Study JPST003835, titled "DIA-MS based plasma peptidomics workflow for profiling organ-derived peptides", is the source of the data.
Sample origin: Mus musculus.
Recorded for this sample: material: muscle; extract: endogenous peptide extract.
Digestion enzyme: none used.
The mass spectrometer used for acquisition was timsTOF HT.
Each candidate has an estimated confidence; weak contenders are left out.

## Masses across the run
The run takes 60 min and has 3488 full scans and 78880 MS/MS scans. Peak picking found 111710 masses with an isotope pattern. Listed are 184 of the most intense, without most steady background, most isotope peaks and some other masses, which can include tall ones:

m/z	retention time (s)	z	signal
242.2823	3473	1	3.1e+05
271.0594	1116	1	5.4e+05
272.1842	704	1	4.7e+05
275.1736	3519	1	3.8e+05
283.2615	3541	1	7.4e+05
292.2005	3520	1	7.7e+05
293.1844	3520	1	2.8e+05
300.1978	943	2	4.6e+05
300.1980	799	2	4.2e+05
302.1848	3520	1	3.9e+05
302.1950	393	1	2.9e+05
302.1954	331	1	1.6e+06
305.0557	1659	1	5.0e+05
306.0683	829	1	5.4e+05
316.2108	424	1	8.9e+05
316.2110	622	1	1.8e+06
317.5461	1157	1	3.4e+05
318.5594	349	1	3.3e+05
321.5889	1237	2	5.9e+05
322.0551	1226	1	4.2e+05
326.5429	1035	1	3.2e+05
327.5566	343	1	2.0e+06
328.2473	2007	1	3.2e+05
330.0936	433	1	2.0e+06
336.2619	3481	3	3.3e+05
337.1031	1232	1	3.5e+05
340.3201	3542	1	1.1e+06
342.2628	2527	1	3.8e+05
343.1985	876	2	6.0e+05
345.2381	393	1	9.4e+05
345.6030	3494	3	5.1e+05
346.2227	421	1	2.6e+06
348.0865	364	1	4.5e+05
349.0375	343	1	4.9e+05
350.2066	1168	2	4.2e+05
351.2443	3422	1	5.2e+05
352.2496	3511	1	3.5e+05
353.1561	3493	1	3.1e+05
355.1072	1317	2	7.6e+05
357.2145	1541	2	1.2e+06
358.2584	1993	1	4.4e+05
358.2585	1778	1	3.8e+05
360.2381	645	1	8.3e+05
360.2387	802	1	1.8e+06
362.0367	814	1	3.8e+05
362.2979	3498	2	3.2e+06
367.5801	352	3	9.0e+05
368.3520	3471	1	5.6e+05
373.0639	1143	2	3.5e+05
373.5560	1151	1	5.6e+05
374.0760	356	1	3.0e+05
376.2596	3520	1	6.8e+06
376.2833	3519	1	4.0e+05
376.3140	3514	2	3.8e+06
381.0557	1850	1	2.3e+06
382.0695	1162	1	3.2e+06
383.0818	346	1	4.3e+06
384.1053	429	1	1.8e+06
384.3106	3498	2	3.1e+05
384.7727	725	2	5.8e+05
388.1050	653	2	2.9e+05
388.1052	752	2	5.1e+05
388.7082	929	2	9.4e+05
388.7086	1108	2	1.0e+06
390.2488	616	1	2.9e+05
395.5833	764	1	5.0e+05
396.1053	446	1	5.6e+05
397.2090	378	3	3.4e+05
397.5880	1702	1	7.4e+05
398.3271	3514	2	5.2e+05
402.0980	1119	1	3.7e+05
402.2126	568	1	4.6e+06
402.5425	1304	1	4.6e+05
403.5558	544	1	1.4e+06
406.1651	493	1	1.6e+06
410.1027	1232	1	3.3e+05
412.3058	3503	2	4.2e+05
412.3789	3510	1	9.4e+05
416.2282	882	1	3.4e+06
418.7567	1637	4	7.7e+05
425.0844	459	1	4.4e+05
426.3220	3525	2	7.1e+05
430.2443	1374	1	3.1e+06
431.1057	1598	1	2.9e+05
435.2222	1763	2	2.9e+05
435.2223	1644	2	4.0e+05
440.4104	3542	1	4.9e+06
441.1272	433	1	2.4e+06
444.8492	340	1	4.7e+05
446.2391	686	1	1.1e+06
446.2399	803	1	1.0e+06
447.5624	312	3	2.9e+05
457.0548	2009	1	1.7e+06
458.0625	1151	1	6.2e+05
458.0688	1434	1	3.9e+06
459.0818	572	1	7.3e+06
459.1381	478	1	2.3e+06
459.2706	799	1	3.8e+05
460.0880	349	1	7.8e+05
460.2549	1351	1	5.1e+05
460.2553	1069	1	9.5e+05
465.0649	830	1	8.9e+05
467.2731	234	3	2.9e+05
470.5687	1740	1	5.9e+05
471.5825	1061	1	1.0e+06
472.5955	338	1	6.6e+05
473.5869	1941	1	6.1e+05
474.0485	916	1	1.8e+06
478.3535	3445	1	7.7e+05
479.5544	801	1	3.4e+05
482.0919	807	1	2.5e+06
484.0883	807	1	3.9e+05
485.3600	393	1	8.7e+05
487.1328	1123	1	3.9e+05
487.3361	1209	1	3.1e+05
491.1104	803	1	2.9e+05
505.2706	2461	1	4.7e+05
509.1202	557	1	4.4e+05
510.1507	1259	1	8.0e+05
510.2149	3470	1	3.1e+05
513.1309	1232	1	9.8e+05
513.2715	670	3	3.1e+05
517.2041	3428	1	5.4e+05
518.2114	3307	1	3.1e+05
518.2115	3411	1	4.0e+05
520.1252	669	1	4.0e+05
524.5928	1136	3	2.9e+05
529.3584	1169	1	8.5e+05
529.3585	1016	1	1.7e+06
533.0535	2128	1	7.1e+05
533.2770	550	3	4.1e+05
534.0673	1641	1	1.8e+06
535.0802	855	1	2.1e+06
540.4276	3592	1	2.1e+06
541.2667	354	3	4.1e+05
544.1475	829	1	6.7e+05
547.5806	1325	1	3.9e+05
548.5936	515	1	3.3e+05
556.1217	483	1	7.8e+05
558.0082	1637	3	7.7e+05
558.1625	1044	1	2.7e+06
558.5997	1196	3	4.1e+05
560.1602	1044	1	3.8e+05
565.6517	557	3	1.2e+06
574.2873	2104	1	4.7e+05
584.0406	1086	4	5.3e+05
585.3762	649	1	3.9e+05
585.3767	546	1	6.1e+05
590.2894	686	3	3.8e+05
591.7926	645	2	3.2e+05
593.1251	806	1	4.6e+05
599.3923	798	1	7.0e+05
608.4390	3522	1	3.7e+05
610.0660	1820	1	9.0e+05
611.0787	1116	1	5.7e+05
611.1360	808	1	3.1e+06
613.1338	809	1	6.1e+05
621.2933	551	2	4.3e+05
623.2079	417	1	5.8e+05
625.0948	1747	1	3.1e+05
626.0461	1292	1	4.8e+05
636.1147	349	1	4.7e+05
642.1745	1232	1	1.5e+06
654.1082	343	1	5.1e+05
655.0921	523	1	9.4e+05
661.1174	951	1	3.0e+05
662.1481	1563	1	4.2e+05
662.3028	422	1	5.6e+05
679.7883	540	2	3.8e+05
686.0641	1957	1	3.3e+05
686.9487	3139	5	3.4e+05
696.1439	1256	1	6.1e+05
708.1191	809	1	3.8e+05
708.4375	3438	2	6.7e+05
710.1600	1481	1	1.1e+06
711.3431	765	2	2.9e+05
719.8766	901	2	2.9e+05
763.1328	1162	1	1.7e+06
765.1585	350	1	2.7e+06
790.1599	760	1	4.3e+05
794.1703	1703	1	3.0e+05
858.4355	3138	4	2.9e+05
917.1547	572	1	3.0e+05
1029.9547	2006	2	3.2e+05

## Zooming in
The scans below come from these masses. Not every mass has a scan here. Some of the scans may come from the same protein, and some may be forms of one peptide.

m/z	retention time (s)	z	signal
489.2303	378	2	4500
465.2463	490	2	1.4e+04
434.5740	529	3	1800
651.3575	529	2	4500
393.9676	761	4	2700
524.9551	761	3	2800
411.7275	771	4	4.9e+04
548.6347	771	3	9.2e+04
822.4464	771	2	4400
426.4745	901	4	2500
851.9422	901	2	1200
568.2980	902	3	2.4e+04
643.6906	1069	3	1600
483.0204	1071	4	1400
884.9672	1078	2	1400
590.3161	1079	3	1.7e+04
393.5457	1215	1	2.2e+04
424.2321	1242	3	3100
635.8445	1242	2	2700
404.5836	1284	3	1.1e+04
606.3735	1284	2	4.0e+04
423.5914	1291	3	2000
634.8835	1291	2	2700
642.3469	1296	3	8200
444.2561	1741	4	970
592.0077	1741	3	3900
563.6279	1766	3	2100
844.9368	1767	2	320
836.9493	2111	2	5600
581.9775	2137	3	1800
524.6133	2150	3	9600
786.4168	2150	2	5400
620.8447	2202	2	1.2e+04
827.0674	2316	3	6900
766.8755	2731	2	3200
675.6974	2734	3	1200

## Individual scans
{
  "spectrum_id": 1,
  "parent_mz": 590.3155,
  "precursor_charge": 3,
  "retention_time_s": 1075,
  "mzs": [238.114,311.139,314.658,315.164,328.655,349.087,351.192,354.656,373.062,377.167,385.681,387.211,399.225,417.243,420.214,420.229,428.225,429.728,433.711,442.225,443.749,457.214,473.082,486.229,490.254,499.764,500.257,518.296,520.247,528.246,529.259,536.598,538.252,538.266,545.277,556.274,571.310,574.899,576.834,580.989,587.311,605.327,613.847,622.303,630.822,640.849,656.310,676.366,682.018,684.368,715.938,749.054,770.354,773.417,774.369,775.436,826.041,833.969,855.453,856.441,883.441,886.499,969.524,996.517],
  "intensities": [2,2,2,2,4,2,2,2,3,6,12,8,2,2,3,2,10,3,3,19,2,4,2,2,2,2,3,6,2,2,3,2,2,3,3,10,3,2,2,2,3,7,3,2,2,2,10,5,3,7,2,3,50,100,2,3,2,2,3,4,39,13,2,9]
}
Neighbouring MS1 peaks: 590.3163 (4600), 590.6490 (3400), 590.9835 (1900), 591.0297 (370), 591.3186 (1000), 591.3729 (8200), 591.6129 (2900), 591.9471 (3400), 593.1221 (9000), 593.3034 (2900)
Peak annotations:
m/z 328.655: b(7)^2
m/z 377.167: b(8)-17^2
m/z 385.681: b(8)^2
m/z 387.211: y(9)^2
m/z 417.243: y(5)
m/z 433.711: b(9)-17^2
m/z 442.225: b(9)^2
m/z 443.749: y(10)^2
m/z 457.214: b(5)
m/z 490.254: b(10)-17^2
m/z 500.257: a(6)
m/z 518.296: y(6)
m/z 528.246: b(6)
m/z 587.311: y(7)-18
m/z 605.327: y(7)
m/z 656.310: b(7)
m/z 676.366: y(8)
m/z 770.354: b(8)
m/z 773.417: y(9)
m/z 883.441: b(9)
m/z 886.499: y(10)
m/z 996.517: b(10)
Top candidate: DGRGAAQNIIPASTGAAKA [very strong, 99%]
Source protein: Glyceraldehyde-3-phosphate dehydrogenase (Gapdh, P16858)

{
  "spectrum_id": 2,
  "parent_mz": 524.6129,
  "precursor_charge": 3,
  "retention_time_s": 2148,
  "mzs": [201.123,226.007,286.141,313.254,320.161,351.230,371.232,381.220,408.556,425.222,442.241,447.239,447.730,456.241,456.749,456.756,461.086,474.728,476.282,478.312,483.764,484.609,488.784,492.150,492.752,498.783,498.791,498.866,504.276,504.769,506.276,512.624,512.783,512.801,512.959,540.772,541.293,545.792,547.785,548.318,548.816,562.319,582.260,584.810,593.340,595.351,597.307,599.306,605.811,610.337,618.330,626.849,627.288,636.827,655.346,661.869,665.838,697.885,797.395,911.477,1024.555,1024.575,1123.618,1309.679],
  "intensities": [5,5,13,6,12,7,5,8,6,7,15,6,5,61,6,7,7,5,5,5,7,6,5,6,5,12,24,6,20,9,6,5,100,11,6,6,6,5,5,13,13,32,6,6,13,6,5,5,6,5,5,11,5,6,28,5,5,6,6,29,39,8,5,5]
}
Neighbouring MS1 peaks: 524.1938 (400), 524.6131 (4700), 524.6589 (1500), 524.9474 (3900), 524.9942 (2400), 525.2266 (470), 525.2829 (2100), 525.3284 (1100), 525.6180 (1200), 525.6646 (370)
Peak annotations:
m/z 286.141: int VEG
m/z 313.254: a(3)
m/z 320.161: y(3)
m/z 447.239: b(8)-18^2
m/z 447.730: b(8)-17^2
m/z 456.241: b(8)^2
m/z 478.312: b(4)
m/z 504.276: b(9)-17^2
m/z 512.783: b(9)^2
m/z 562.319: b(10)^2
m/z 593.340: b(5)
m/z 618.330: b(11)-17^2
m/z 626.849: b(11)^2
m/z 655.346: b(12)^2
m/z 911.477: b(8)
m/z 1024.555: b(9)
m/z 1123.618: b(10)
m/z 1309.679: b(12)
Top candidate: KVIHDNFGIVEGLM [very strong, 99%]
Source protein: Glyceraldehyde-3-phosphate dehydrogenase (Gapdh, P16858)

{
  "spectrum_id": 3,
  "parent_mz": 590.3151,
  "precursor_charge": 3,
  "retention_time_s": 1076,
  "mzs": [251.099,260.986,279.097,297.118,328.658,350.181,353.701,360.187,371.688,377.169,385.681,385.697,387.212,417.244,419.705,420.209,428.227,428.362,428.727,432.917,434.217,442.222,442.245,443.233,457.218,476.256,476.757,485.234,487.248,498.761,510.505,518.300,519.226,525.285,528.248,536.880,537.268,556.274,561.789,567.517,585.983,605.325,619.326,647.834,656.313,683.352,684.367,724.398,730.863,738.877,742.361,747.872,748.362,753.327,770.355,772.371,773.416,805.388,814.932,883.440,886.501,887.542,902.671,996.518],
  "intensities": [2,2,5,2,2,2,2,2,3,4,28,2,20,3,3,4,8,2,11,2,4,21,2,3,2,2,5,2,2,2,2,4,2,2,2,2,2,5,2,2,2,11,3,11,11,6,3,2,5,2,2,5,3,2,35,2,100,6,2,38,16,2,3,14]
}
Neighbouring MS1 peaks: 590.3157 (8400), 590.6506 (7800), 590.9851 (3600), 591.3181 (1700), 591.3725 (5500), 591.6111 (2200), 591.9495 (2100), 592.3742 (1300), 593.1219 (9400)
The same precursor as scan 1 and at about the same time. The peaks in common include scan 1's b(9)^2, b(10), y(5), y(6), y(7), y(9), y(9)^2 and y(10).
Peak annotations:
m/z 328.658: b(7)^2
m/z 377.169: b(8)-17^2
m/z 385.681: b(8)^2
m/z 387.212: y(9)^2
m/z 417.244: y(5)
m/z 442.222: b(9)^2
m/z 457.218: b(5)
m/z 485.234: int PASTGA
m/z 498.761: b(10)^2
m/z 518.300: y(6)
m/z 528.248: b(6)
m/z 605.325: y(7)
m/z 656.313: b(7)
m/z 742.361: a(8)
m/z 753.327: b(8)-17
m/z 770.355: b(8)
m/z 773.416: y(9)
m/z 883.440: b(9)
m/z 886.501: y(10)
m/z 996.518: b(10)
Top candidate: DGRGAAQNIIPASTGAAKA [very strong, 99%]
Source protein: Glyceraldehyde-3-phosphate dehydrogenase (Gapdh, P16858)

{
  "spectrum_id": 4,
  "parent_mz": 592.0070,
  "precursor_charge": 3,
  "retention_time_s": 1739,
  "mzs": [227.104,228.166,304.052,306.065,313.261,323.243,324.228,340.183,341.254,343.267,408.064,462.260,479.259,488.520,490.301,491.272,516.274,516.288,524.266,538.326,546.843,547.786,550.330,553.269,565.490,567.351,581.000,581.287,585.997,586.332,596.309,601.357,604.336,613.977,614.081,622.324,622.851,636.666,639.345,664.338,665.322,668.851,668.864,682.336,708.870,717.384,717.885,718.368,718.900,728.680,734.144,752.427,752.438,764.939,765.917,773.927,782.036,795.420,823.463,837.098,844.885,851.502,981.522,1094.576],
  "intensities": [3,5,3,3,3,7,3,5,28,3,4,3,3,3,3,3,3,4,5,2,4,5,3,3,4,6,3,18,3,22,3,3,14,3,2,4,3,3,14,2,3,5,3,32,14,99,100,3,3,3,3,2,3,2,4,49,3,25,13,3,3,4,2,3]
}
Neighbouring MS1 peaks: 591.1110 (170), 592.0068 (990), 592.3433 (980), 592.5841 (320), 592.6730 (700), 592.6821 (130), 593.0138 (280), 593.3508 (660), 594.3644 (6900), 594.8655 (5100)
Peak annotations:
m/z 227.104: int PE
m/z 313.261: a(3)
m/z 323.243: b(3)-18
m/z 324.228: b(3)-17
m/z 341.254: b(3)
m/z 462.260: y(8)^2
m/z 490.301: b(9)^2
m/z 516.288: y(14)^3
m/z 524.266: y(4)
m/z 538.326: b(10)-17^2
m/z 546.843: b(10)^2
m/z 547.786: y(10)^2
m/z 550.330: b(5)-17
m/z 567.351: b(5)
m/z 581.287: y(5)
m/z 585.997: precursor-18^3
m/z 586.332: precursor-17^3
m/z 604.336: y(11)^2
m/z 639.345: int PELNGK
m/z 668.851: y(12)^2
m/z 682.336: y(6)
m/z 708.870: y(13)-17^2
m/z 717.384: y(13)^2
m/z 717.885: y(13)^2 isotope
m/z 773.927: y(14)^2
m/z 795.420: y(7)
m/z 823.463: y(15)^2
m/z 851.502: b(8)
m/z 1094.576: y(10)
Top candidate: KVIPELNGKLTGMAFR [very strong, 99%]
Source protein: Glyceraldehyde-3-phosphate dehydrogenase (Gapdh, P16858)

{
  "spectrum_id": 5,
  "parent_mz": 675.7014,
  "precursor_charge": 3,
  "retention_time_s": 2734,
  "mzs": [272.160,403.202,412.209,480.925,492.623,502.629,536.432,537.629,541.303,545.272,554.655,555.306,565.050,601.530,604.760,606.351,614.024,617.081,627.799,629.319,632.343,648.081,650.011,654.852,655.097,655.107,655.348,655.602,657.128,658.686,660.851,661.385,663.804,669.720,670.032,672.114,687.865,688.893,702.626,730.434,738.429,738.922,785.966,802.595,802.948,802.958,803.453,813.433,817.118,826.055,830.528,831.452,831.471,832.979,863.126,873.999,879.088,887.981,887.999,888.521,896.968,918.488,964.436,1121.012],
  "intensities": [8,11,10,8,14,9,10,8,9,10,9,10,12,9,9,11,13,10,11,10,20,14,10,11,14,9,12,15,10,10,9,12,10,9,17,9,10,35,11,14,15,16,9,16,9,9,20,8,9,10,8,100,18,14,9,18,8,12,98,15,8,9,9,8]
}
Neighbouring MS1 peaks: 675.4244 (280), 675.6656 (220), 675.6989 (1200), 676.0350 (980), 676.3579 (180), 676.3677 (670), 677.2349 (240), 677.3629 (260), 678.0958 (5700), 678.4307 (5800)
Peak annotations:
m/z 403.202: y(4)-18
m/z 632.343: b(12)^2
m/z 670.032: precursor-17^3
m/z 688.893: b(13)^2
m/z 738.429: b(14)^2
m/z 802.948: b(15)^2
m/z 830.528: b(8)
m/z 831.452: b(16)^2
m/z 887.999: b(17)^2
Top candidate: APLAKVIHDNFGIVEGLMT [strong, 90%]
Source protein: Glyceraldehyde-3-phosphate dehydrogenase (Gapdh, P16858)

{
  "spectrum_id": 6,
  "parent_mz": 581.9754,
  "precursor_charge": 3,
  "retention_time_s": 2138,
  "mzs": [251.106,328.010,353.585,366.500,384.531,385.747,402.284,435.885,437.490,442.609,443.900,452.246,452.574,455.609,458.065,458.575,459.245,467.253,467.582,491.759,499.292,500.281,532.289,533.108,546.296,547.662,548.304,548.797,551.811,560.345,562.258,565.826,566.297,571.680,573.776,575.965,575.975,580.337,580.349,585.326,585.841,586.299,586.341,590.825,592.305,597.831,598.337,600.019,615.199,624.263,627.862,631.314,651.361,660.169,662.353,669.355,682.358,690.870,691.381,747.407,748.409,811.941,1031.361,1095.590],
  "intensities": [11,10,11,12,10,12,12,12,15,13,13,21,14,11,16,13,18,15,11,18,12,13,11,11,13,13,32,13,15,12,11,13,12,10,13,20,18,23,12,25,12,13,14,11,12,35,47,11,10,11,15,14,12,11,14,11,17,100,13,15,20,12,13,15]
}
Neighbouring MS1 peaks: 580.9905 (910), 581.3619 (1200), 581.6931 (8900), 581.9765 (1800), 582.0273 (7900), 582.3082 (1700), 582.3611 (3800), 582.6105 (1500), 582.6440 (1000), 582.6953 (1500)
Compared with scan 5, the neutral mass is about 281.18 Da lighter. Shifted by that mass, divided by the ion's charge: scan 5's b(12)^2 to 491.759 (b(9)^2 here), b(13)^2 to 548.304 (b(10)^2 here), b(14)^2 to 597.831 (b(11)^2 here), b(15)^2 to 662.353 (b(12)^2 here), b(16)^2 to 690.870 (b(13)^2 here).
Peak annotations:
m/z 251.106: y(2)
m/z 491.759: b(9)^2
m/z 548.304: b(10)^2
m/z 575.975: precursor-18^3
m/z 597.831: b(11)^2
m/z 598.337: b(11)^2 isotope
m/z 631.314: y(6)-18
m/z 662.353: b(12)^2
m/z 682.358: b(13)-17^2
m/z 690.870: b(13)^2
m/z 747.407: b(14)^2
m/z 1095.590: b(10)
Top candidate: AKVIHDNFGIVEGLMT [strong, 90%]
Source protein: Glyceraldehyde-3-phosphate dehydrogenase (Gapdh, P16858)

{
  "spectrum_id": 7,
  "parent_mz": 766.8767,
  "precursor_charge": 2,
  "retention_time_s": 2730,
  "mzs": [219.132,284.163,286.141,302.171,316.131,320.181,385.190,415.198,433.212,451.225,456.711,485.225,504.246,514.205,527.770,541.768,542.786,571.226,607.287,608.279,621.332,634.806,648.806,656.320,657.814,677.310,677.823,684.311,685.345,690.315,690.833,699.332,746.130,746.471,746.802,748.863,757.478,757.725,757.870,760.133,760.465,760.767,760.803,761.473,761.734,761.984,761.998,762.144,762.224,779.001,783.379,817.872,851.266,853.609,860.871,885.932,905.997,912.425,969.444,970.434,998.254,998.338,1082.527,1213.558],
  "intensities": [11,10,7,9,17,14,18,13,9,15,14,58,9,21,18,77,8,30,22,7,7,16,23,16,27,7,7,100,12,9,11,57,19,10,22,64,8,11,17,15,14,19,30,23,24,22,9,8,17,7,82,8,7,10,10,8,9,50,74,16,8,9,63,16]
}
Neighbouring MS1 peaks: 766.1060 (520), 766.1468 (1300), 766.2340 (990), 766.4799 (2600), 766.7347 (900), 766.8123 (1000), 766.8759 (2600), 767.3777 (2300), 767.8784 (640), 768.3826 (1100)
Peak annotations:
m/z 219.132: y(2)
m/z 286.141: int VEG
m/z 302.171: y(3)-18
m/z 320.181: y(3)
m/z 433.212: y(4)-18
m/z 451.225: y(4)
m/z 456.711: b(8)^2
m/z 485.225: b(9)^2
m/z 514.205: b(4)
m/z 541.768: b(10)^2
m/z 571.226: b(5)
m/z 607.287: b(11)^2
m/z 621.332: y(6)
m/z 648.806: b(12)-18^2
m/z 656.320: a(6)
m/z 657.814: b(12)^2
m/z 684.311: b(6)
m/z 699.332: b(13)-18^2
m/z 757.870: precursor-18^2
m/z 783.379: b(7)
m/z 912.425: b(8)
m/z 969.444: b(9)
m/z 1082.527: b(10)
m/z 1213.558: b(11)
Top candidate: HDNFGIVEGLMTTV [very strong, 99%]
Source protein: Glyceraldehyde-3-phosphate dehydrogenase (Gapdh, P16858)

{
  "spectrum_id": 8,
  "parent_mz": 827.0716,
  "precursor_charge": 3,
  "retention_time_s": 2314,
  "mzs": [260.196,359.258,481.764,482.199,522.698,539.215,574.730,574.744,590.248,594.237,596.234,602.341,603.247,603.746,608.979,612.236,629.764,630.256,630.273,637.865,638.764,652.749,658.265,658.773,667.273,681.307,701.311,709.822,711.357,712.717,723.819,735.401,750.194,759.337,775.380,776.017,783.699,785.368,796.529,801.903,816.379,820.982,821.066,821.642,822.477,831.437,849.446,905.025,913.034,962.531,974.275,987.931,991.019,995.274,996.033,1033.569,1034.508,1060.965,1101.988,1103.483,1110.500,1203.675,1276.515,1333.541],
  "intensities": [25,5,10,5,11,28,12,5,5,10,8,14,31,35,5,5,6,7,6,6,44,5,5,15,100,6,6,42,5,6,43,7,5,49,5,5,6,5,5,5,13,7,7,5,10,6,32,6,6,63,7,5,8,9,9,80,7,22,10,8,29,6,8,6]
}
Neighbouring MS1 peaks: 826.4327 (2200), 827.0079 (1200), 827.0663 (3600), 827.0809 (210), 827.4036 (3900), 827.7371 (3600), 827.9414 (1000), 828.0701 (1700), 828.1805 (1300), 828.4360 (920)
Peak annotations:
m/z 260.196: y(2)
m/z 481.764: y(8)^2
m/z 539.215: b(10)^2
m/z 574.730: b(11)^2
m/z 594.237: b(12)-18^2
m/z 602.341: y(11)^2
m/z 603.247: b(12)^2
m/z 603.746: b(12)^2 isotope
m/z 629.764: b(13)-18^2
m/z 630.256: b(13)-17^2
m/z 637.865: y(12)^2
m/z 638.764: b(13)^2
m/z 658.265: b(14)-18^2
m/z 667.273: b(14)^2
m/z 723.819: b(15)^2
m/z 735.401: y(6)
m/z 759.337: b(16)^2
m/z 821.066: precursor-18^3
m/z 831.437: y(7)-18
m/z 849.446: y(7)
m/z 962.531: y(8)
m/z 1033.569: y(9)
m/z 1060.965: b(21)^2
m/z 1101.988: b(22)-17^2
m/z 1110.500: b(22)^2
m/z 1203.675: y(11)
m/z 1276.515: b(13)
m/z 1333.541: b(14)
Top candidate: NSNSHSSTFDAGAGIALNDNFVKL [strong, 90%]
Source protein: Glyceraldehyde-3-phosphate dehydrogenase (Gapdh, P16858)

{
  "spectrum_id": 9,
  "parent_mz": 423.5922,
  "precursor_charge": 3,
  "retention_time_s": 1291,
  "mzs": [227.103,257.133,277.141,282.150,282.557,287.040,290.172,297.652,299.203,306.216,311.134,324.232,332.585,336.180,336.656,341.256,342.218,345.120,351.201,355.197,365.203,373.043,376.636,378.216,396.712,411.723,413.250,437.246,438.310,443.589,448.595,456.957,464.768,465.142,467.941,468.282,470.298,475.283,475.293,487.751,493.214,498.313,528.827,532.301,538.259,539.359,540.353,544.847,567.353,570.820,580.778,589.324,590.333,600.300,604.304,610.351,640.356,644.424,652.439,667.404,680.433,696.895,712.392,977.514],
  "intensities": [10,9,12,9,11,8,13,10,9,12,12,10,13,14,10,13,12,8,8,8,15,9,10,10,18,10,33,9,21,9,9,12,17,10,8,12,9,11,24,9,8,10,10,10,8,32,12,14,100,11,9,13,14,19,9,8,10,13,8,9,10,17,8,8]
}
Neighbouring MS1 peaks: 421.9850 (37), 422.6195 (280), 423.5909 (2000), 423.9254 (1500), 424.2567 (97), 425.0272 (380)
Relative to scan 4, this peptide measures about 505.24 Da lighter. The peaks in common include that scan's b(3) and b(5). Moved by the same mass, divided by the ion's charge: scan 4's y(7) to 290.172 (y(3) here), y(10) to 589.324 (y(6) here), y(13)^2 to 464.768 (y(9)^2 here).
Peak annotations:
m/z 290.172: y(3)
m/z 324.232: b(3)-17
m/z 341.256: b(3)
m/z 413.250: int LNGK
m/z 438.310: b(4)
m/z 464.768: y(9)^2
m/z 475.283: y(5)
m/z 539.359: a(5)
m/z 567.353: b(5)
m/z 589.324: y(6)
m/z 652.439: a(6)
m/z 680.433: b(6)
Top candidate: KVIPELNGKLTG [very strong, 98%]
Source protein: Glyceraldehyde-3-phosphate dehydrogenase (Gapdh, P16858)

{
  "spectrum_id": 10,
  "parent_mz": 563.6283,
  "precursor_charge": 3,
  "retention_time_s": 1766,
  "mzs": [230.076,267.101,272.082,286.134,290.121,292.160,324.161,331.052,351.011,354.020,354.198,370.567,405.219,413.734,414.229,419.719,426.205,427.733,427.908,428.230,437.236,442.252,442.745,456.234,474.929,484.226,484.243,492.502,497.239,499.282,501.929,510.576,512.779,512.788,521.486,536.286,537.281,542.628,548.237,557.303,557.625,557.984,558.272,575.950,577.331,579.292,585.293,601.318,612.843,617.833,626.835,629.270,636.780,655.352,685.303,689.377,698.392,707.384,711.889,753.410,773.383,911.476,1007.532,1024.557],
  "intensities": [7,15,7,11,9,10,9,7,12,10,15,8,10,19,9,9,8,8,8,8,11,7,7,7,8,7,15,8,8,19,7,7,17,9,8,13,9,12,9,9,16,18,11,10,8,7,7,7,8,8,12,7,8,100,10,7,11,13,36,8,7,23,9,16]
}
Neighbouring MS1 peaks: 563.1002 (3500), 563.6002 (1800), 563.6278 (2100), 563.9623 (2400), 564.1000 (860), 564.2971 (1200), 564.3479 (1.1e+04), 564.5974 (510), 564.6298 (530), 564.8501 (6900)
Against scan 2, this peptide measures about 117.05 Da heavier. The peaks in common include that scan's b(8), b(8)^2, b(9), b(9)^2, b(11)^2 and b(12)^2.
Peak annotations:
m/z 230.076: int DN
m/z 267.101: y(2)
m/z 354.198: b(6)^2
m/z 427.733: b(7)^2
m/z 428.230: b(7)^2 isotope
m/z 456.234: b(8)^2
m/z 512.779: b(9)^2
m/z 548.237: y(5)-18
m/z 557.625: precursor-18^3
m/z 601.318: y(6)-64
m/z 617.833: b(11)-18^2
m/z 626.835: b(11)^2
m/z 655.352: b(12)^2
m/z 689.377: b(6)-18
m/z 707.384: b(6)
m/z 711.889: b(13)^2
m/z 911.476: b(8)
m/z 1007.532: b(9)-17
m/z 1024.557: b(9)
Top candidate: KVIHDNFGIVEGLM(+15.99)T [very strong, 99%]
Source protein: Glyceraldehyde-3-phosphate dehydrogenase (Gapdh, P16858)

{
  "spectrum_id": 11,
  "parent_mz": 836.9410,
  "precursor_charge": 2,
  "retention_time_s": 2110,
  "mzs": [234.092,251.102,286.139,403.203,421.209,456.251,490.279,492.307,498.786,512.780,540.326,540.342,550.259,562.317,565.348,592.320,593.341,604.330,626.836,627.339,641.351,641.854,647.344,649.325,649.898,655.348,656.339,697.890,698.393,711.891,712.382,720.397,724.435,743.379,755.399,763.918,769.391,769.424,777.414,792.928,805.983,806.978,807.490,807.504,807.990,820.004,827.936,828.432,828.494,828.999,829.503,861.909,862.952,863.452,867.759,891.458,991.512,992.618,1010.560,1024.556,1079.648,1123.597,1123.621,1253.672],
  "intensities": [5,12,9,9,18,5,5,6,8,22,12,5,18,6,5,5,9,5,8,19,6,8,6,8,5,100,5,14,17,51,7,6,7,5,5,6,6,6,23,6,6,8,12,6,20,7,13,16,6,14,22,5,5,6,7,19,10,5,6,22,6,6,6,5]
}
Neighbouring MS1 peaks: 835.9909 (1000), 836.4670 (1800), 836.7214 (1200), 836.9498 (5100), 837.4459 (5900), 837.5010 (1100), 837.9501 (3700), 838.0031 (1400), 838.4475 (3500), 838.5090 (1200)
Against scan 10, this peptide measures about 16.00 Da lighter. The peaks in common include scan 10's b(9), b(9)^2, b(11)^2, b(12)^2 and b(13)^2. Shifted by that mass: scan 10's y(2) to 251.102.
Peak annotations:
m/z 251.102: y(2)
m/z 286.139: int VEG
m/z 403.203: y(4)-18
m/z 421.209: y(4)
m/z 512.780: b(9)^2
m/z 550.259: y(5)
m/z 562.317: b(10)^2
m/z 565.348: a(5)
m/z 593.341: b(5)
m/z 626.836: b(11)^2
m/z 649.325: y(6)
m/z 655.348: b(12)^2
m/z 711.891: b(13)^2
m/z 777.414: b(14)^2
m/z 827.936: precursor-18^2
m/z 828.432: precursor-17^2
m/z 1024.556: b(9)
m/z 1123.621: b(10)
Top candidate: KVIHDNFGIVEGLMT [very strong, 99%]
Source protein: Glyceraldehyde-3-phosphate dehydrogenase (Gapdh, P16858)

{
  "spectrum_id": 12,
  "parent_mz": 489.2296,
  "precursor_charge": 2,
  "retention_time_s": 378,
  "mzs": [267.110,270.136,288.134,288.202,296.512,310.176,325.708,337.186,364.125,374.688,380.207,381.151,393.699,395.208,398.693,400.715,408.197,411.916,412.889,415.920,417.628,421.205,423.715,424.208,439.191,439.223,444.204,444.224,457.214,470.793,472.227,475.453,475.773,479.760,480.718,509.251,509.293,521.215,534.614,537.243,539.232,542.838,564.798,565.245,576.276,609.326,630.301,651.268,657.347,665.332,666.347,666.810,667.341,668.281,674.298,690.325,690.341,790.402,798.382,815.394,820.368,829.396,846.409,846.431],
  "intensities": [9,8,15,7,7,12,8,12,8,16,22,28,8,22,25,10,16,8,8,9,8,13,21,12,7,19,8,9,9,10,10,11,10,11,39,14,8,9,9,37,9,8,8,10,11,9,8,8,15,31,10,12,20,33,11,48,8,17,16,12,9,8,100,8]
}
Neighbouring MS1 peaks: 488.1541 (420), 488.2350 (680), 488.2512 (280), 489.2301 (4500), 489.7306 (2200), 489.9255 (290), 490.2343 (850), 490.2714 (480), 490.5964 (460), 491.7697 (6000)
Peak annotations:
m/z 288.134: b(3)
m/z 310.176: y(2)
m/z 381.151: int NHE
m/z 398.693: b(7)^2
m/z 408.197: int GVNH
m/z 421.205: y(3)-18
m/z 423.715: y(7)^2
m/z 439.223: y(3)
m/z 480.718: precursor-17^2
m/z 539.232: b(5)
m/z 576.276: y(4)
m/z 651.268: b(6)-17
m/z 668.281: b(6)
m/z 690.325: y(5)
m/z 829.396: y(7)-17
m/z 846.409: y(7)
Top candidate: MGVNHEKY [very strong, 99%]
Source protein: Glyceraldehyde-3-phosphate dehydrogenase (Gapdh, P16858)

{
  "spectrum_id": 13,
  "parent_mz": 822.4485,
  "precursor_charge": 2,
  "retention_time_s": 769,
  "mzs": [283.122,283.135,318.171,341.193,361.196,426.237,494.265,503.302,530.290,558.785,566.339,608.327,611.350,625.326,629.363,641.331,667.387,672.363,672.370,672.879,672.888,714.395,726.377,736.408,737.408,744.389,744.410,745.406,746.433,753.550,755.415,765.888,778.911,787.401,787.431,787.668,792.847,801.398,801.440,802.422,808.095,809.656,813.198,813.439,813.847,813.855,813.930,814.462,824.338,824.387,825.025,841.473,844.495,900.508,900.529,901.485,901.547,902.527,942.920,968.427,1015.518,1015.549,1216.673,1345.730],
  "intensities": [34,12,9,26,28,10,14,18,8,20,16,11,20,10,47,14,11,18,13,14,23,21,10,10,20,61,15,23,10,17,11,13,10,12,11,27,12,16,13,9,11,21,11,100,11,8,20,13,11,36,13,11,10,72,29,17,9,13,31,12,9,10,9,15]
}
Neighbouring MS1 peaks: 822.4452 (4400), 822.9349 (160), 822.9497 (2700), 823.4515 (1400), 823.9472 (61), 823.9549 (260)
Peak annotations:
m/z 283.135: b(3)-18
m/z 361.196: y(2)
m/z 530.290: b(5)
m/z 608.327: y(11)^2
m/z 611.350: b(6)-18
m/z 629.363: b(6)
m/z 672.370: y(12)^2
m/z 726.377: b(7)-18
m/z 736.408: y(13)^2
m/z 744.389: b(7)
m/z 746.433: y(6)
m/z 801.398: b(8)
m/z 813.439: precursor-18^2
m/z 813.930: precursor-17^2
m/z 900.508: y(8)
m/z 1015.518: y(9)
Top candidate: ATQKTVDGPSGKLWR [very strong, 99%]
Source protein: Glyceraldehyde-3-phosphate dehydrogenase (Gapdh, P16858)

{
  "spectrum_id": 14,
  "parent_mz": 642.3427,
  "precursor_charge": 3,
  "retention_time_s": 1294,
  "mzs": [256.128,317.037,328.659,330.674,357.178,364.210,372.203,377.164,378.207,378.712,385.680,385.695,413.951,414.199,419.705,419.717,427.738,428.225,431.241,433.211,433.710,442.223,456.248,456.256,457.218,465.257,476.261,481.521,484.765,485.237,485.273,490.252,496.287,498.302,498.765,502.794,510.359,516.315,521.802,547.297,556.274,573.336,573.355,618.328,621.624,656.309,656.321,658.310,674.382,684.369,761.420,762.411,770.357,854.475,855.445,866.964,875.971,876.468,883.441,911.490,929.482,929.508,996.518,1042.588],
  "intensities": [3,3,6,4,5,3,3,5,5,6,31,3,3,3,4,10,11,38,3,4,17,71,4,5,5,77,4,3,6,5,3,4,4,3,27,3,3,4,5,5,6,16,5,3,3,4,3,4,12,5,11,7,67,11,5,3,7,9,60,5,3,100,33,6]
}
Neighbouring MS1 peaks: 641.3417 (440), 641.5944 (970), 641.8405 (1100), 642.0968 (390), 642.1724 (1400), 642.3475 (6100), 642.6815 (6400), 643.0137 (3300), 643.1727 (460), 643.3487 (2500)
Against scan 1, this peptide measures about 156.08 Da heavier. Shared peaks include scan 1's b(5), b(7), b(7)^2, b(8), b(8)^2, b(9), b(9)^2 and b(10). Shifted by that mass, divided by the ion's charge: that scan's y(5) to 573.336 (y(7) here), y(6) to 674.382 (y(8) here), y(7) to 761.420 (y(9) here), y(9) to 929.508 (y(11) here), y(9)^2 to 465.257 (y(11)^2 here).
Peak annotations:
m/z 256.128: int PAS
m/z 328.659: b(7)^2
m/z 357.178: int PAST
m/z 372.203: y(9)-18^2
m/z 377.164: b(8)-17^2
m/z 385.680: b(8)^2
m/z 414.199: int PASTG
m/z 433.211: b(9)-18^2
m/z 433.710: b(9)-17^2
m/z 442.223: b(9)^2
m/z 456.248: y(11)-18^2
m/z 457.218: b(5)
m/z 465.257: y(11)^2
m/z 485.237: int PASTGA
m/z 490.252: b(10)-17^2
m/z 498.765: b(10)^2
m/z 516.315: y(6)
m/z 521.802: y(12)^2
m/z 547.297: b(11)^2
m/z 573.336: y(7)
m/z 656.309: b(7)
m/z 674.382: y(8)
m/z 761.420: y(9)
m/z 770.357: b(8)
m/z 855.445: a(9)
m/z 866.964: b(19)-18^2
m/z 875.971: b(19)^2
m/z 876.468: b(19)^2 isotope
m/z 883.441: b(9)
m/z 911.490: y(11)-18
m/z 929.508: y(11)
m/z 996.518: b(10)
m/z 1042.588: y(12)
Top candidate: DGRGAAQNIIPASTGAAKAVG [very strong, 99%]
Source protein: Glyceraldehyde-3-phosphate dehydrogenase (Gapdh, P16858)

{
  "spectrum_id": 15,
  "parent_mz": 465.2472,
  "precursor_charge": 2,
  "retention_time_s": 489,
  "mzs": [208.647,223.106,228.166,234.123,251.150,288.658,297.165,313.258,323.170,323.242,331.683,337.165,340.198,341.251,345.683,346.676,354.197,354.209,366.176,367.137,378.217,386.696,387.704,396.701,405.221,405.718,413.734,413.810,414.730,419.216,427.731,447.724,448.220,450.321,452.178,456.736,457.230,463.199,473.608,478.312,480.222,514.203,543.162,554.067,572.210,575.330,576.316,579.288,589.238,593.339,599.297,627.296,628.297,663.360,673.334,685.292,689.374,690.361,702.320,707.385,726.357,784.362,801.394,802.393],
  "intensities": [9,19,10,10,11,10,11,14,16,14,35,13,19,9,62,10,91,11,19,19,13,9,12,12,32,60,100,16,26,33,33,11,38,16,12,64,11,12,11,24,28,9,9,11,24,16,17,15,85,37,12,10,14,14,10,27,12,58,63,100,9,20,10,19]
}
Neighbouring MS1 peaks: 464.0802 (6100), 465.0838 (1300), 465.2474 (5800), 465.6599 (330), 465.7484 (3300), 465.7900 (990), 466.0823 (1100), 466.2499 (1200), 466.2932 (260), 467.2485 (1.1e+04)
Relative to scan 10, this peptide measures about 759.38 Da lighter. Shared peaks include scan 10's b(6), b(6)^2 and b(7)^2.
Peak annotations:
m/z 223.106: y(2)
m/z 228.166: b(2)
m/z 251.150: int IH
m/z 288.658: b(5)-17^2
m/z 313.258: a(3)
m/z 323.242: b(3)-18
m/z 341.251: b(3)
m/z 345.683: b(6)-17^2
m/z 354.197: b(6)^2
m/z 366.176: int IHD
m/z 367.137: int HDN
m/z 419.216: b(7)-17^2
m/z 427.731: b(7)^2
m/z 450.321: a(4)
m/z 452.178: y(4)
m/z 456.736: precursor-17^2
m/z 478.312: b(4)
m/z 480.222: int IHDN
m/z 514.203: int HDNF
m/z 572.210: y(5)-17
m/z 575.330: b(5)-18
m/z 576.316: b(5)-17
m/z 589.238: y(5)
m/z 593.339: b(5)
m/z 685.292: y(6)-17
m/z 689.374: b(6)-18
m/z 690.361: b(6)-17
m/z 702.320: y(6)
m/z 707.385: b(6)
m/z 784.362: y(7)-17
m/z 801.394: y(7)
Top candidate: KVIHDNFG [very strong, 99%]
Source protein: Glyceraldehyde-3-phosphate dehydrogenase (Gapdh, P16858)

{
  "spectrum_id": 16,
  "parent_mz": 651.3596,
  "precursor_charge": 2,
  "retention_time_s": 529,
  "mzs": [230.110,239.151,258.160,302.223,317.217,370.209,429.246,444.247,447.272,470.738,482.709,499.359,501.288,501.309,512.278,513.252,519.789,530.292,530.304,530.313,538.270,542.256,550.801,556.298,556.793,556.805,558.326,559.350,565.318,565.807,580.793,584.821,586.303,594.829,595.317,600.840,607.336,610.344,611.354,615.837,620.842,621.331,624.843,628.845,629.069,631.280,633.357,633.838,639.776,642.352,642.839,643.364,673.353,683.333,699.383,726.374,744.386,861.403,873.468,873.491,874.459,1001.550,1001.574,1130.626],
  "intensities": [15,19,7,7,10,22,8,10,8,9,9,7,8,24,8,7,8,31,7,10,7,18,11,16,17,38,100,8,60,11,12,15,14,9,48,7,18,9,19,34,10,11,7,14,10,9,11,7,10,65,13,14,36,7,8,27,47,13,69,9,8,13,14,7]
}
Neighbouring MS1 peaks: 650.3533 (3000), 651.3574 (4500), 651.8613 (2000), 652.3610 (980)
Against scan 13, the neutral mass is about 342.18 Da lighter. The peaks in common include scan 13's b(5) and b(7). Shifted by that mass, divided by the ion's charge: that scan's y(8) to 558.326 (y(6) here), y(9) to 673.353 (y(7) here), y(12)^2 to 501.288 (y(10)^2 here), y(13)^2 to 565.318 (y(11)^2 here).
Peak annotations:
m/z 317.217: y(3)
m/z 370.209: int PSGK
m/z 429.246: b(4)
m/z 444.247: int KTVD
m/z 501.288: y(10)^2
m/z 501.309: y(5)
m/z 512.278: b(5)-18
m/z 513.252: b(11)-17^2
m/z 530.292: b(5)
m/z 556.298: y(11)-18^2
m/z 556.805: y(11)-17^2
m/z 558.326: y(6)
m/z 565.318: y(11)^2
m/z 607.336: y(12)-17^2
m/z 611.354: b(6)-18
m/z 615.837: y(12)^2
m/z 642.352: precursor-18^2
m/z 642.839: precursor-17^2
m/z 673.353: y(7)
m/z 726.374: b(7)-18
m/z 744.386: b(7)
m/z 873.468: y(9)
m/z 1001.574: y(10)
Top candidate: ATQKTVDGPSGKL [very strong, 99%]
Source protein: Glyceraldehyde-3-phosphate dehydrogenase (Gapdh, P16858)

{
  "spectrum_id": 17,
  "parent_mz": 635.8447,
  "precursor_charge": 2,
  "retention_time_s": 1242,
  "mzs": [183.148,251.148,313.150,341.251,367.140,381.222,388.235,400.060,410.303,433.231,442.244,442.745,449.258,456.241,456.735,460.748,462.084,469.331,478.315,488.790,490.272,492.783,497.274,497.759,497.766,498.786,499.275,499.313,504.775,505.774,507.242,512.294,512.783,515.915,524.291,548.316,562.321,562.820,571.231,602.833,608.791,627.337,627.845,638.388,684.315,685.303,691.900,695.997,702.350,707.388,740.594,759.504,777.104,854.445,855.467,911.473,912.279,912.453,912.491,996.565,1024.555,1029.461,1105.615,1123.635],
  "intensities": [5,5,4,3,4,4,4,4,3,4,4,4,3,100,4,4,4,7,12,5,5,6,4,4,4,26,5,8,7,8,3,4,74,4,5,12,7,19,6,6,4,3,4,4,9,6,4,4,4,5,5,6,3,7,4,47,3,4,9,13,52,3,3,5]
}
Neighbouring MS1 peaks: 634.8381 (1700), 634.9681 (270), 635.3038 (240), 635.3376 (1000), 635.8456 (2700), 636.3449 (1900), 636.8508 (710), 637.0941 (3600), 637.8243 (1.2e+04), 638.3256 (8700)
Against scan 2, this peptide measures about 301.14 Da lighter. Recurring here: that scan's b(4), b(8), b(8)^2, b(9), b(9)^2, b(10) and b(10)^2.
Peak annotations:
m/z 251.148: int IH
m/z 341.251: b(3)
m/z 456.241: b(8)^2
m/z 478.315: b(4)
m/z 512.783: b(9)^2
m/z 562.321: b(10)^2
m/z 627.337: precursor-17^2
m/z 707.388: b(6)
m/z 854.445: b(7)
m/z 911.473: b(8)
m/z 996.565: a(9)
m/z 1024.555: b(9)
m/z 1105.615: b(10)-18
m/z 1123.635: b(10)
Top candidate: KVIHDNFGIVE [strong, 90%]
Source protein: Glyceraldehyde-3-phosphate dehydrogenase (Gapdh, P16858)

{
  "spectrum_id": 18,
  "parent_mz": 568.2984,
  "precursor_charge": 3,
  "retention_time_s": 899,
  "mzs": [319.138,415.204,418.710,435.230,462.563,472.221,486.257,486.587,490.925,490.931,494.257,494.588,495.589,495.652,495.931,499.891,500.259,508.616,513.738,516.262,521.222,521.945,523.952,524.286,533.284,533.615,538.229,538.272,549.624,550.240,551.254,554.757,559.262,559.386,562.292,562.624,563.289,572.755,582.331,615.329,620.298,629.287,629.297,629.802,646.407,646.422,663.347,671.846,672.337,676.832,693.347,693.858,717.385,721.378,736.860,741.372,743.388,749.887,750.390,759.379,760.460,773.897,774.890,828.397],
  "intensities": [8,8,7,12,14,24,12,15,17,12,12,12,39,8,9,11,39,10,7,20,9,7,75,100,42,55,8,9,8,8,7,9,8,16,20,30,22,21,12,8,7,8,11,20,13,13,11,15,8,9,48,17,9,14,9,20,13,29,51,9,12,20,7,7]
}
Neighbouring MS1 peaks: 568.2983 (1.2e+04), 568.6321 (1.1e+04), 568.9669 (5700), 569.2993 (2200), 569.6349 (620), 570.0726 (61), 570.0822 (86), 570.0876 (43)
Peak annotations:
m/z 472.221: b(8)^2
m/z 559.386: y(5)
m/z 562.292: precursor-18^3
m/z 562.624: precursor-17^3
m/z 572.755: b(10)^2
m/z 620.298: b(11)-18^2
m/z 629.297: b(11)^2
m/z 646.407: y(6)
m/z 693.347: b(12)^2
m/z 741.372: b(13)-17^2
m/z 749.887: b(13)^2
m/z 750.390: b(13)^2 isotope
m/z 760.460: y(7)
m/z 773.897: y(13)^2
m/z 828.397: b(7)
Top candidate: GVNHEKYDNSLKIVS [very strong, 99%]
Source protein: Glyceraldehyde-3-phosphate dehydrogenase (Gapdh, P16858)

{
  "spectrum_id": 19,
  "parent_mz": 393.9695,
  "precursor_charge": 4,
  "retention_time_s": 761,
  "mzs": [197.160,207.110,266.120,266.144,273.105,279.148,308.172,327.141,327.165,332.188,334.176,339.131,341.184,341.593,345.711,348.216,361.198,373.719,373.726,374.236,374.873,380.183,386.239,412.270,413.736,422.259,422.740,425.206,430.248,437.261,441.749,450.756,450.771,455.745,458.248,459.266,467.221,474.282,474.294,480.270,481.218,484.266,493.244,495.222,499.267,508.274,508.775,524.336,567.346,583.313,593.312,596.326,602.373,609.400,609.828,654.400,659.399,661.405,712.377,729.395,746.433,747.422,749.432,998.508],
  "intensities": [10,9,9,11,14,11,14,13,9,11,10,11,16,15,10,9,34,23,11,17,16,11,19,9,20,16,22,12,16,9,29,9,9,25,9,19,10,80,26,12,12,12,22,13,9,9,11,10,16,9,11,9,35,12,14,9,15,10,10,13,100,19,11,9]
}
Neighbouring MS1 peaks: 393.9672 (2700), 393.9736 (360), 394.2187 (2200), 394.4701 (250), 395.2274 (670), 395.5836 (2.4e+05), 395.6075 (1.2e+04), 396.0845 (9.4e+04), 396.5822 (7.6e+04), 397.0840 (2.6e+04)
Peak annotations:
m/z 341.184: b(3)-17
m/z 361.198: y(2)
m/z 373.719: y(6)^2
m/z 386.239: int SGKL
m/z 413.736: y(7)-17^2
m/z 441.749: y(8)-18^2
m/z 450.756: y(8)^2
m/z 474.282: y(3)
m/z 499.267: y(9)-18^2
m/z 508.274: y(9)^2
m/z 602.373: y(4)
m/z 659.399: y(5)
m/z 746.433: y(6)
m/z 998.508: y(9)-17
Top candidate: TQKTVDGPSGKLWR [very strong, 99%]
Source protein: Glyceraldehyde-3-phosphate dehydrogenase (Gapdh, P16858)

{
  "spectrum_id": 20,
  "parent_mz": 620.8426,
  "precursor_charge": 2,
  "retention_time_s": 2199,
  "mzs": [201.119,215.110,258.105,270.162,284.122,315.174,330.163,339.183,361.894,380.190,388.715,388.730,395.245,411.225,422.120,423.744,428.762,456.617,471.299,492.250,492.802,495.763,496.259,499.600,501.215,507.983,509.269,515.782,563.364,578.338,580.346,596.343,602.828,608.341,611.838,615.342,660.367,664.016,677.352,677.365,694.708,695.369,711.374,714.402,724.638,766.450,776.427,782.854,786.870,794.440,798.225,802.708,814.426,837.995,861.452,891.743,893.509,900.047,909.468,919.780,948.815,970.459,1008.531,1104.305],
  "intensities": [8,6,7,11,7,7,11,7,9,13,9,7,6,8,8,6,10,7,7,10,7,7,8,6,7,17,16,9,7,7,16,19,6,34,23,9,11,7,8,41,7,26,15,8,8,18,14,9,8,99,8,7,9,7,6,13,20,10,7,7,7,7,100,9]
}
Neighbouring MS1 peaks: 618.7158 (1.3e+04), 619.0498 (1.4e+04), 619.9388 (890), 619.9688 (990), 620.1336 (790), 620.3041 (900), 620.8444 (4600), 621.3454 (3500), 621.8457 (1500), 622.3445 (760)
Peak annotations:
m/z 330.163: y(3)-18
m/z 492.250: b(5)-17
m/z 509.269: b(5)
m/z 580.346: a(6)
m/z 596.343: int PNVSVV
m/z 608.341: b(6)
m/z 611.838: precursor-18^2
m/z 615.342: y(6)-18
m/z 677.365: b(7)-18
m/z 695.369: b(7)
m/z 714.402: y(7)-18
m/z 776.427: b(8)-18
m/z 794.440: b(8)
m/z 893.509: b(9)
m/z 1008.531: b(10)
Top candidate: VPTPNVSVVDLT [strong, 95%]
Source protein: Glyceraldehyde-3-phosphate dehydrogenase (Gapdh, P16858) (or a close relative)

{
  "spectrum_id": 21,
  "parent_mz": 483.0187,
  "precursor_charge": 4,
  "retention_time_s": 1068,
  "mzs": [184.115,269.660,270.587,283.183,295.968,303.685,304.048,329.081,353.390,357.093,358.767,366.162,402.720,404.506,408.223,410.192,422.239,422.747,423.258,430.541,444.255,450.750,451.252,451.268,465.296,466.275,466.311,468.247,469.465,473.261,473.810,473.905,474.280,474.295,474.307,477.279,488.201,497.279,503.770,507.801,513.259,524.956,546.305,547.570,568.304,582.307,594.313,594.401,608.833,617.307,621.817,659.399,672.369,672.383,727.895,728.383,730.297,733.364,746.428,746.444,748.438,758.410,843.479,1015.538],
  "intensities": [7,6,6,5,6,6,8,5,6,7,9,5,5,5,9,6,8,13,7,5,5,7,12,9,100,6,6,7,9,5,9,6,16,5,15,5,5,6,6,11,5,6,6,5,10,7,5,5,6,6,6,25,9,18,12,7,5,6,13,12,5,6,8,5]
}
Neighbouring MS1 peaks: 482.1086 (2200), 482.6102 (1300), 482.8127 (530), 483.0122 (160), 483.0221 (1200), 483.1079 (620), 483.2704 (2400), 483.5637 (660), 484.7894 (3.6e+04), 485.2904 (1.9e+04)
Against scan 13, this peptide measures about 285.16 Da heavier. The peaks in common include that scan's y(6), y(9) and y(12)^2.
Peak annotations:
m/z 422.239: y(7)^2
m/z 450.750: y(8)^2
m/z 474.280: y(3)
m/z 524.956: y(14)^3
m/z 568.304: b(6)-18
m/z 582.307: y(16)^3
m/z 659.399: y(5)
m/z 672.369: y(12)^2
m/z 727.895: y(13)-17^2
m/z 728.383: b(15)^2
m/z 746.428: y(6)
m/z 843.479: y(7)
m/z 1015.538: y(9)
Top candidate: AITATQKTVDGPSGKLWR [very strong, 99%]
Source protein: Glyceraldehyde-3-phosphate dehydrogenase (Gapdh, P16858)

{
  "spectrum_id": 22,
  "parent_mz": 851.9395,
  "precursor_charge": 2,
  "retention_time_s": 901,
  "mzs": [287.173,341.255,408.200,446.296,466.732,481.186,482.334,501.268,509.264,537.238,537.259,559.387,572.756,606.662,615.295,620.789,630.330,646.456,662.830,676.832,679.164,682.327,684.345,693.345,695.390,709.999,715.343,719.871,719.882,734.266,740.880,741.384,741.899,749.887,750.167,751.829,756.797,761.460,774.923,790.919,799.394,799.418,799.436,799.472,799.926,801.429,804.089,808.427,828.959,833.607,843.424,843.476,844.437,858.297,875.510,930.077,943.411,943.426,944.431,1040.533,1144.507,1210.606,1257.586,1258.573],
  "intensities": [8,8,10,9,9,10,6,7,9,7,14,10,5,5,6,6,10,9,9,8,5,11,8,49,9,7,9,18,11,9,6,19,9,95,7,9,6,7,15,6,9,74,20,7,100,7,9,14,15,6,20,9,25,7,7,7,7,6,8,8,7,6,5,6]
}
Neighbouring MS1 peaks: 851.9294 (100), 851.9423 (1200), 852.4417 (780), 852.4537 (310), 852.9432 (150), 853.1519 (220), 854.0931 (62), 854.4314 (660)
Same neutral mass as scan 18, at another charge and at about the same time. The peaks in common include that scan's b(10)^2, b(12)^2, b(13)^2 and y(5).
Peak annotations:
m/z 341.255: int KIV
m/z 408.200: b(4)
m/z 446.296: y(4)
m/z 537.238: b(5)
m/z 559.387: y(5)
m/z 572.756: b(10)^2
m/z 620.789: b(11)-17^2
m/z 684.345: b(12)-18^2
m/z 693.345: b(12)^2
m/z 740.880: b(13)-18^2
m/z 749.887: b(13)^2
m/z 799.418: b(14)^2
m/z 799.926: b(14)^2 isotope
m/z 843.424: precursor-17^2
m/z 943.426: b(8)
m/z 1144.507: b(10)
m/z 1257.586: b(11)
Top candidate: GVNHEKYDNSLKIVS [very strong, 99%]
Source protein: Glyceraldehyde-3-phosphate dehydrogenase (Gapdh, P16858)

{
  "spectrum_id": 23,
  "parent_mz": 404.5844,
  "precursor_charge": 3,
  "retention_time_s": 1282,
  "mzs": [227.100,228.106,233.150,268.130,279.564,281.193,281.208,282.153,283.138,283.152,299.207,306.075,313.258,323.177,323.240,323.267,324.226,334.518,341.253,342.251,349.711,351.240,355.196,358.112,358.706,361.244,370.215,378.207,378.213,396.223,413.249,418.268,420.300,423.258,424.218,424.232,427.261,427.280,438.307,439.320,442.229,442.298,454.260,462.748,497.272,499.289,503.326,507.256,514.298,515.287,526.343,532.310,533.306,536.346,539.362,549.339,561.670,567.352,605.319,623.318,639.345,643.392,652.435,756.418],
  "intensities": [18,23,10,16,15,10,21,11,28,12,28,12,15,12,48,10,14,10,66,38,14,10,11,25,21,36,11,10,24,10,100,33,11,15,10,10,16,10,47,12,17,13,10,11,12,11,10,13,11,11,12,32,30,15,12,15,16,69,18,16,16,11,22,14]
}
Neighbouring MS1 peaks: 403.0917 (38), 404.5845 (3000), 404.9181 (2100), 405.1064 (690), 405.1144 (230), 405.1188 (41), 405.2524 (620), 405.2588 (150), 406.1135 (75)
Compared with scan 9, the neutral mass is about 57.02 Da lighter. Shared peaks include that scan's b(3), b(4) and b(5). Shifted by that mass: scan 9's y(3) to 233.150 (y(2) here), y(5) to 418.268 (y(4) here), y(6) to 532.310 (y(5) here).
Peak annotations:
m/z 233.150: y(2)
m/z 299.207: int GKL
m/z 313.258: a(3)
m/z 323.240: b(3)-18
m/z 324.226: b(3)-17
m/z 341.253: b(3)
m/z 361.244: y(3)
m/z 413.249: int LNGK
m/z 418.268: y(4)
m/z 420.300: b(4)-18
m/z 438.307: b(4)
m/z 514.298: y(5)-18
m/z 515.287: y(5)-17
m/z 532.310: y(5)
m/z 549.339: b(5)-18
m/z 567.352: b(5)
m/z 639.345: int PELNGK
m/z 756.418: y(7)-18
Top candidate: KVIPELNGKLT [very strong, 99%]
Source protein: Glyceraldehyde-3-phosphate dehydrogenase (Gapdh, P16858)

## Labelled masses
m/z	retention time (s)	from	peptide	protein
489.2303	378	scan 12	MGVNHEKY	Gapdh
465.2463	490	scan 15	KVIHDNFG	Gapdh
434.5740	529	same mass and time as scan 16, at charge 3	ATQKTVDGPSGKL	Gapdh
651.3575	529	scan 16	ATQKTVDGPSGKL	Gapdh
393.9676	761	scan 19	TQKTVDGPSGKLWR	Gapdh
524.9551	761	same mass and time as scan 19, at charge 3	TQKTVDGPSGKLWR	Gapdh
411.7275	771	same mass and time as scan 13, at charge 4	ATQKTVDGPSGKLWR	Gapdh
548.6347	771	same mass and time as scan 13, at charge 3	ATQKTVDGPSGKLWR	Gapdh
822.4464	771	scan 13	ATQKTVDGPSGKLWR	Gapdh
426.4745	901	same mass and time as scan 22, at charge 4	GVNHEKYDNSLKIVS	Gapdh
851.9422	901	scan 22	GVNHEKYDNSLKIVS	Gapdh
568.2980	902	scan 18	GVNHEKYDNSLKIVS	Gapdh
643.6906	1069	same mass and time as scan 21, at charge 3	AITATQKTVDGPSGKLWR	Gapdh
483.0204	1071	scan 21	AITATQKTVDGPSGKLWR	Gapdh
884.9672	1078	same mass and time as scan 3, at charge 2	DGRGAAQNIIPASTGAAKA	Gapdh
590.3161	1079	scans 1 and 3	DGRGAAQNIIPASTGAAKA	Gapdh
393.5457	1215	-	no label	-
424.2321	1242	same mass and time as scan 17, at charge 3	KVIHDNFGIVE	Gapdh
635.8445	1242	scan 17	KVIHDNFGIVE	Gapdh
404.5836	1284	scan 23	KVIPELNGKLT	Gapdh
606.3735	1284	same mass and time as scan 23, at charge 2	KVIPELNGKLT	Gapdh
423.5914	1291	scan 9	KVIPELNGKLTG	Gapdh
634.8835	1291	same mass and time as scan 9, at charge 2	KVIPELNGKLTG	Gapdh
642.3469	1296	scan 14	DGRGAAQNIIPASTGAAKAVG	Gapdh
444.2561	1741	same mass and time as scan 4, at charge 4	KVIPELNGKLTGMAFR	Gapdh
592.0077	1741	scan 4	KVIPELNGKLTGMAFR	Gapdh
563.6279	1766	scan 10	KVIHDNFGIVEGLM(+15.99)T	Gapdh
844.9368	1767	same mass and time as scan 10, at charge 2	KVIHDNFGIVEGLM(+15.99)T	Gapdh
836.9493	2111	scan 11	KVIHDNFGIVEGLMT	Gapdh
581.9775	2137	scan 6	AKVIHDNFGIVEGLMT	Gapdh
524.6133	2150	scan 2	KVIHDNFGIVEGLM	Gapdh
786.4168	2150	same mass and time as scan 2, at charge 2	KVIHDNFGIVEGLM	Gapdh
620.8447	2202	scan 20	VPTPNVSVVDLT	Gapdh (or a close relative)
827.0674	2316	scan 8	NSNSHSSTFDAGAGIALNDNFVKL	Gapdh
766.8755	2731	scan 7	HDNFGIVEGLMTTV	Gapdh
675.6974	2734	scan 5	APLAKVIHDNFGIVEGLMT	Gapdh

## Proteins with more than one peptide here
- Scans 1, 2, 3, 4, 5, 6, 7, 8, 9, 10, 11, 12, 13, 14, 15, 16, 17, 18, 19, 20, 21, 22 and 23: 20 peptides of Glyceraldehyde-3-phosphate dehydrogenase (Gapdh, P16858). These scans cover residues 131-146, 156-176, 178-244 and 285-308 of its 333 residues. 1 of the peptides could also come from a close relative.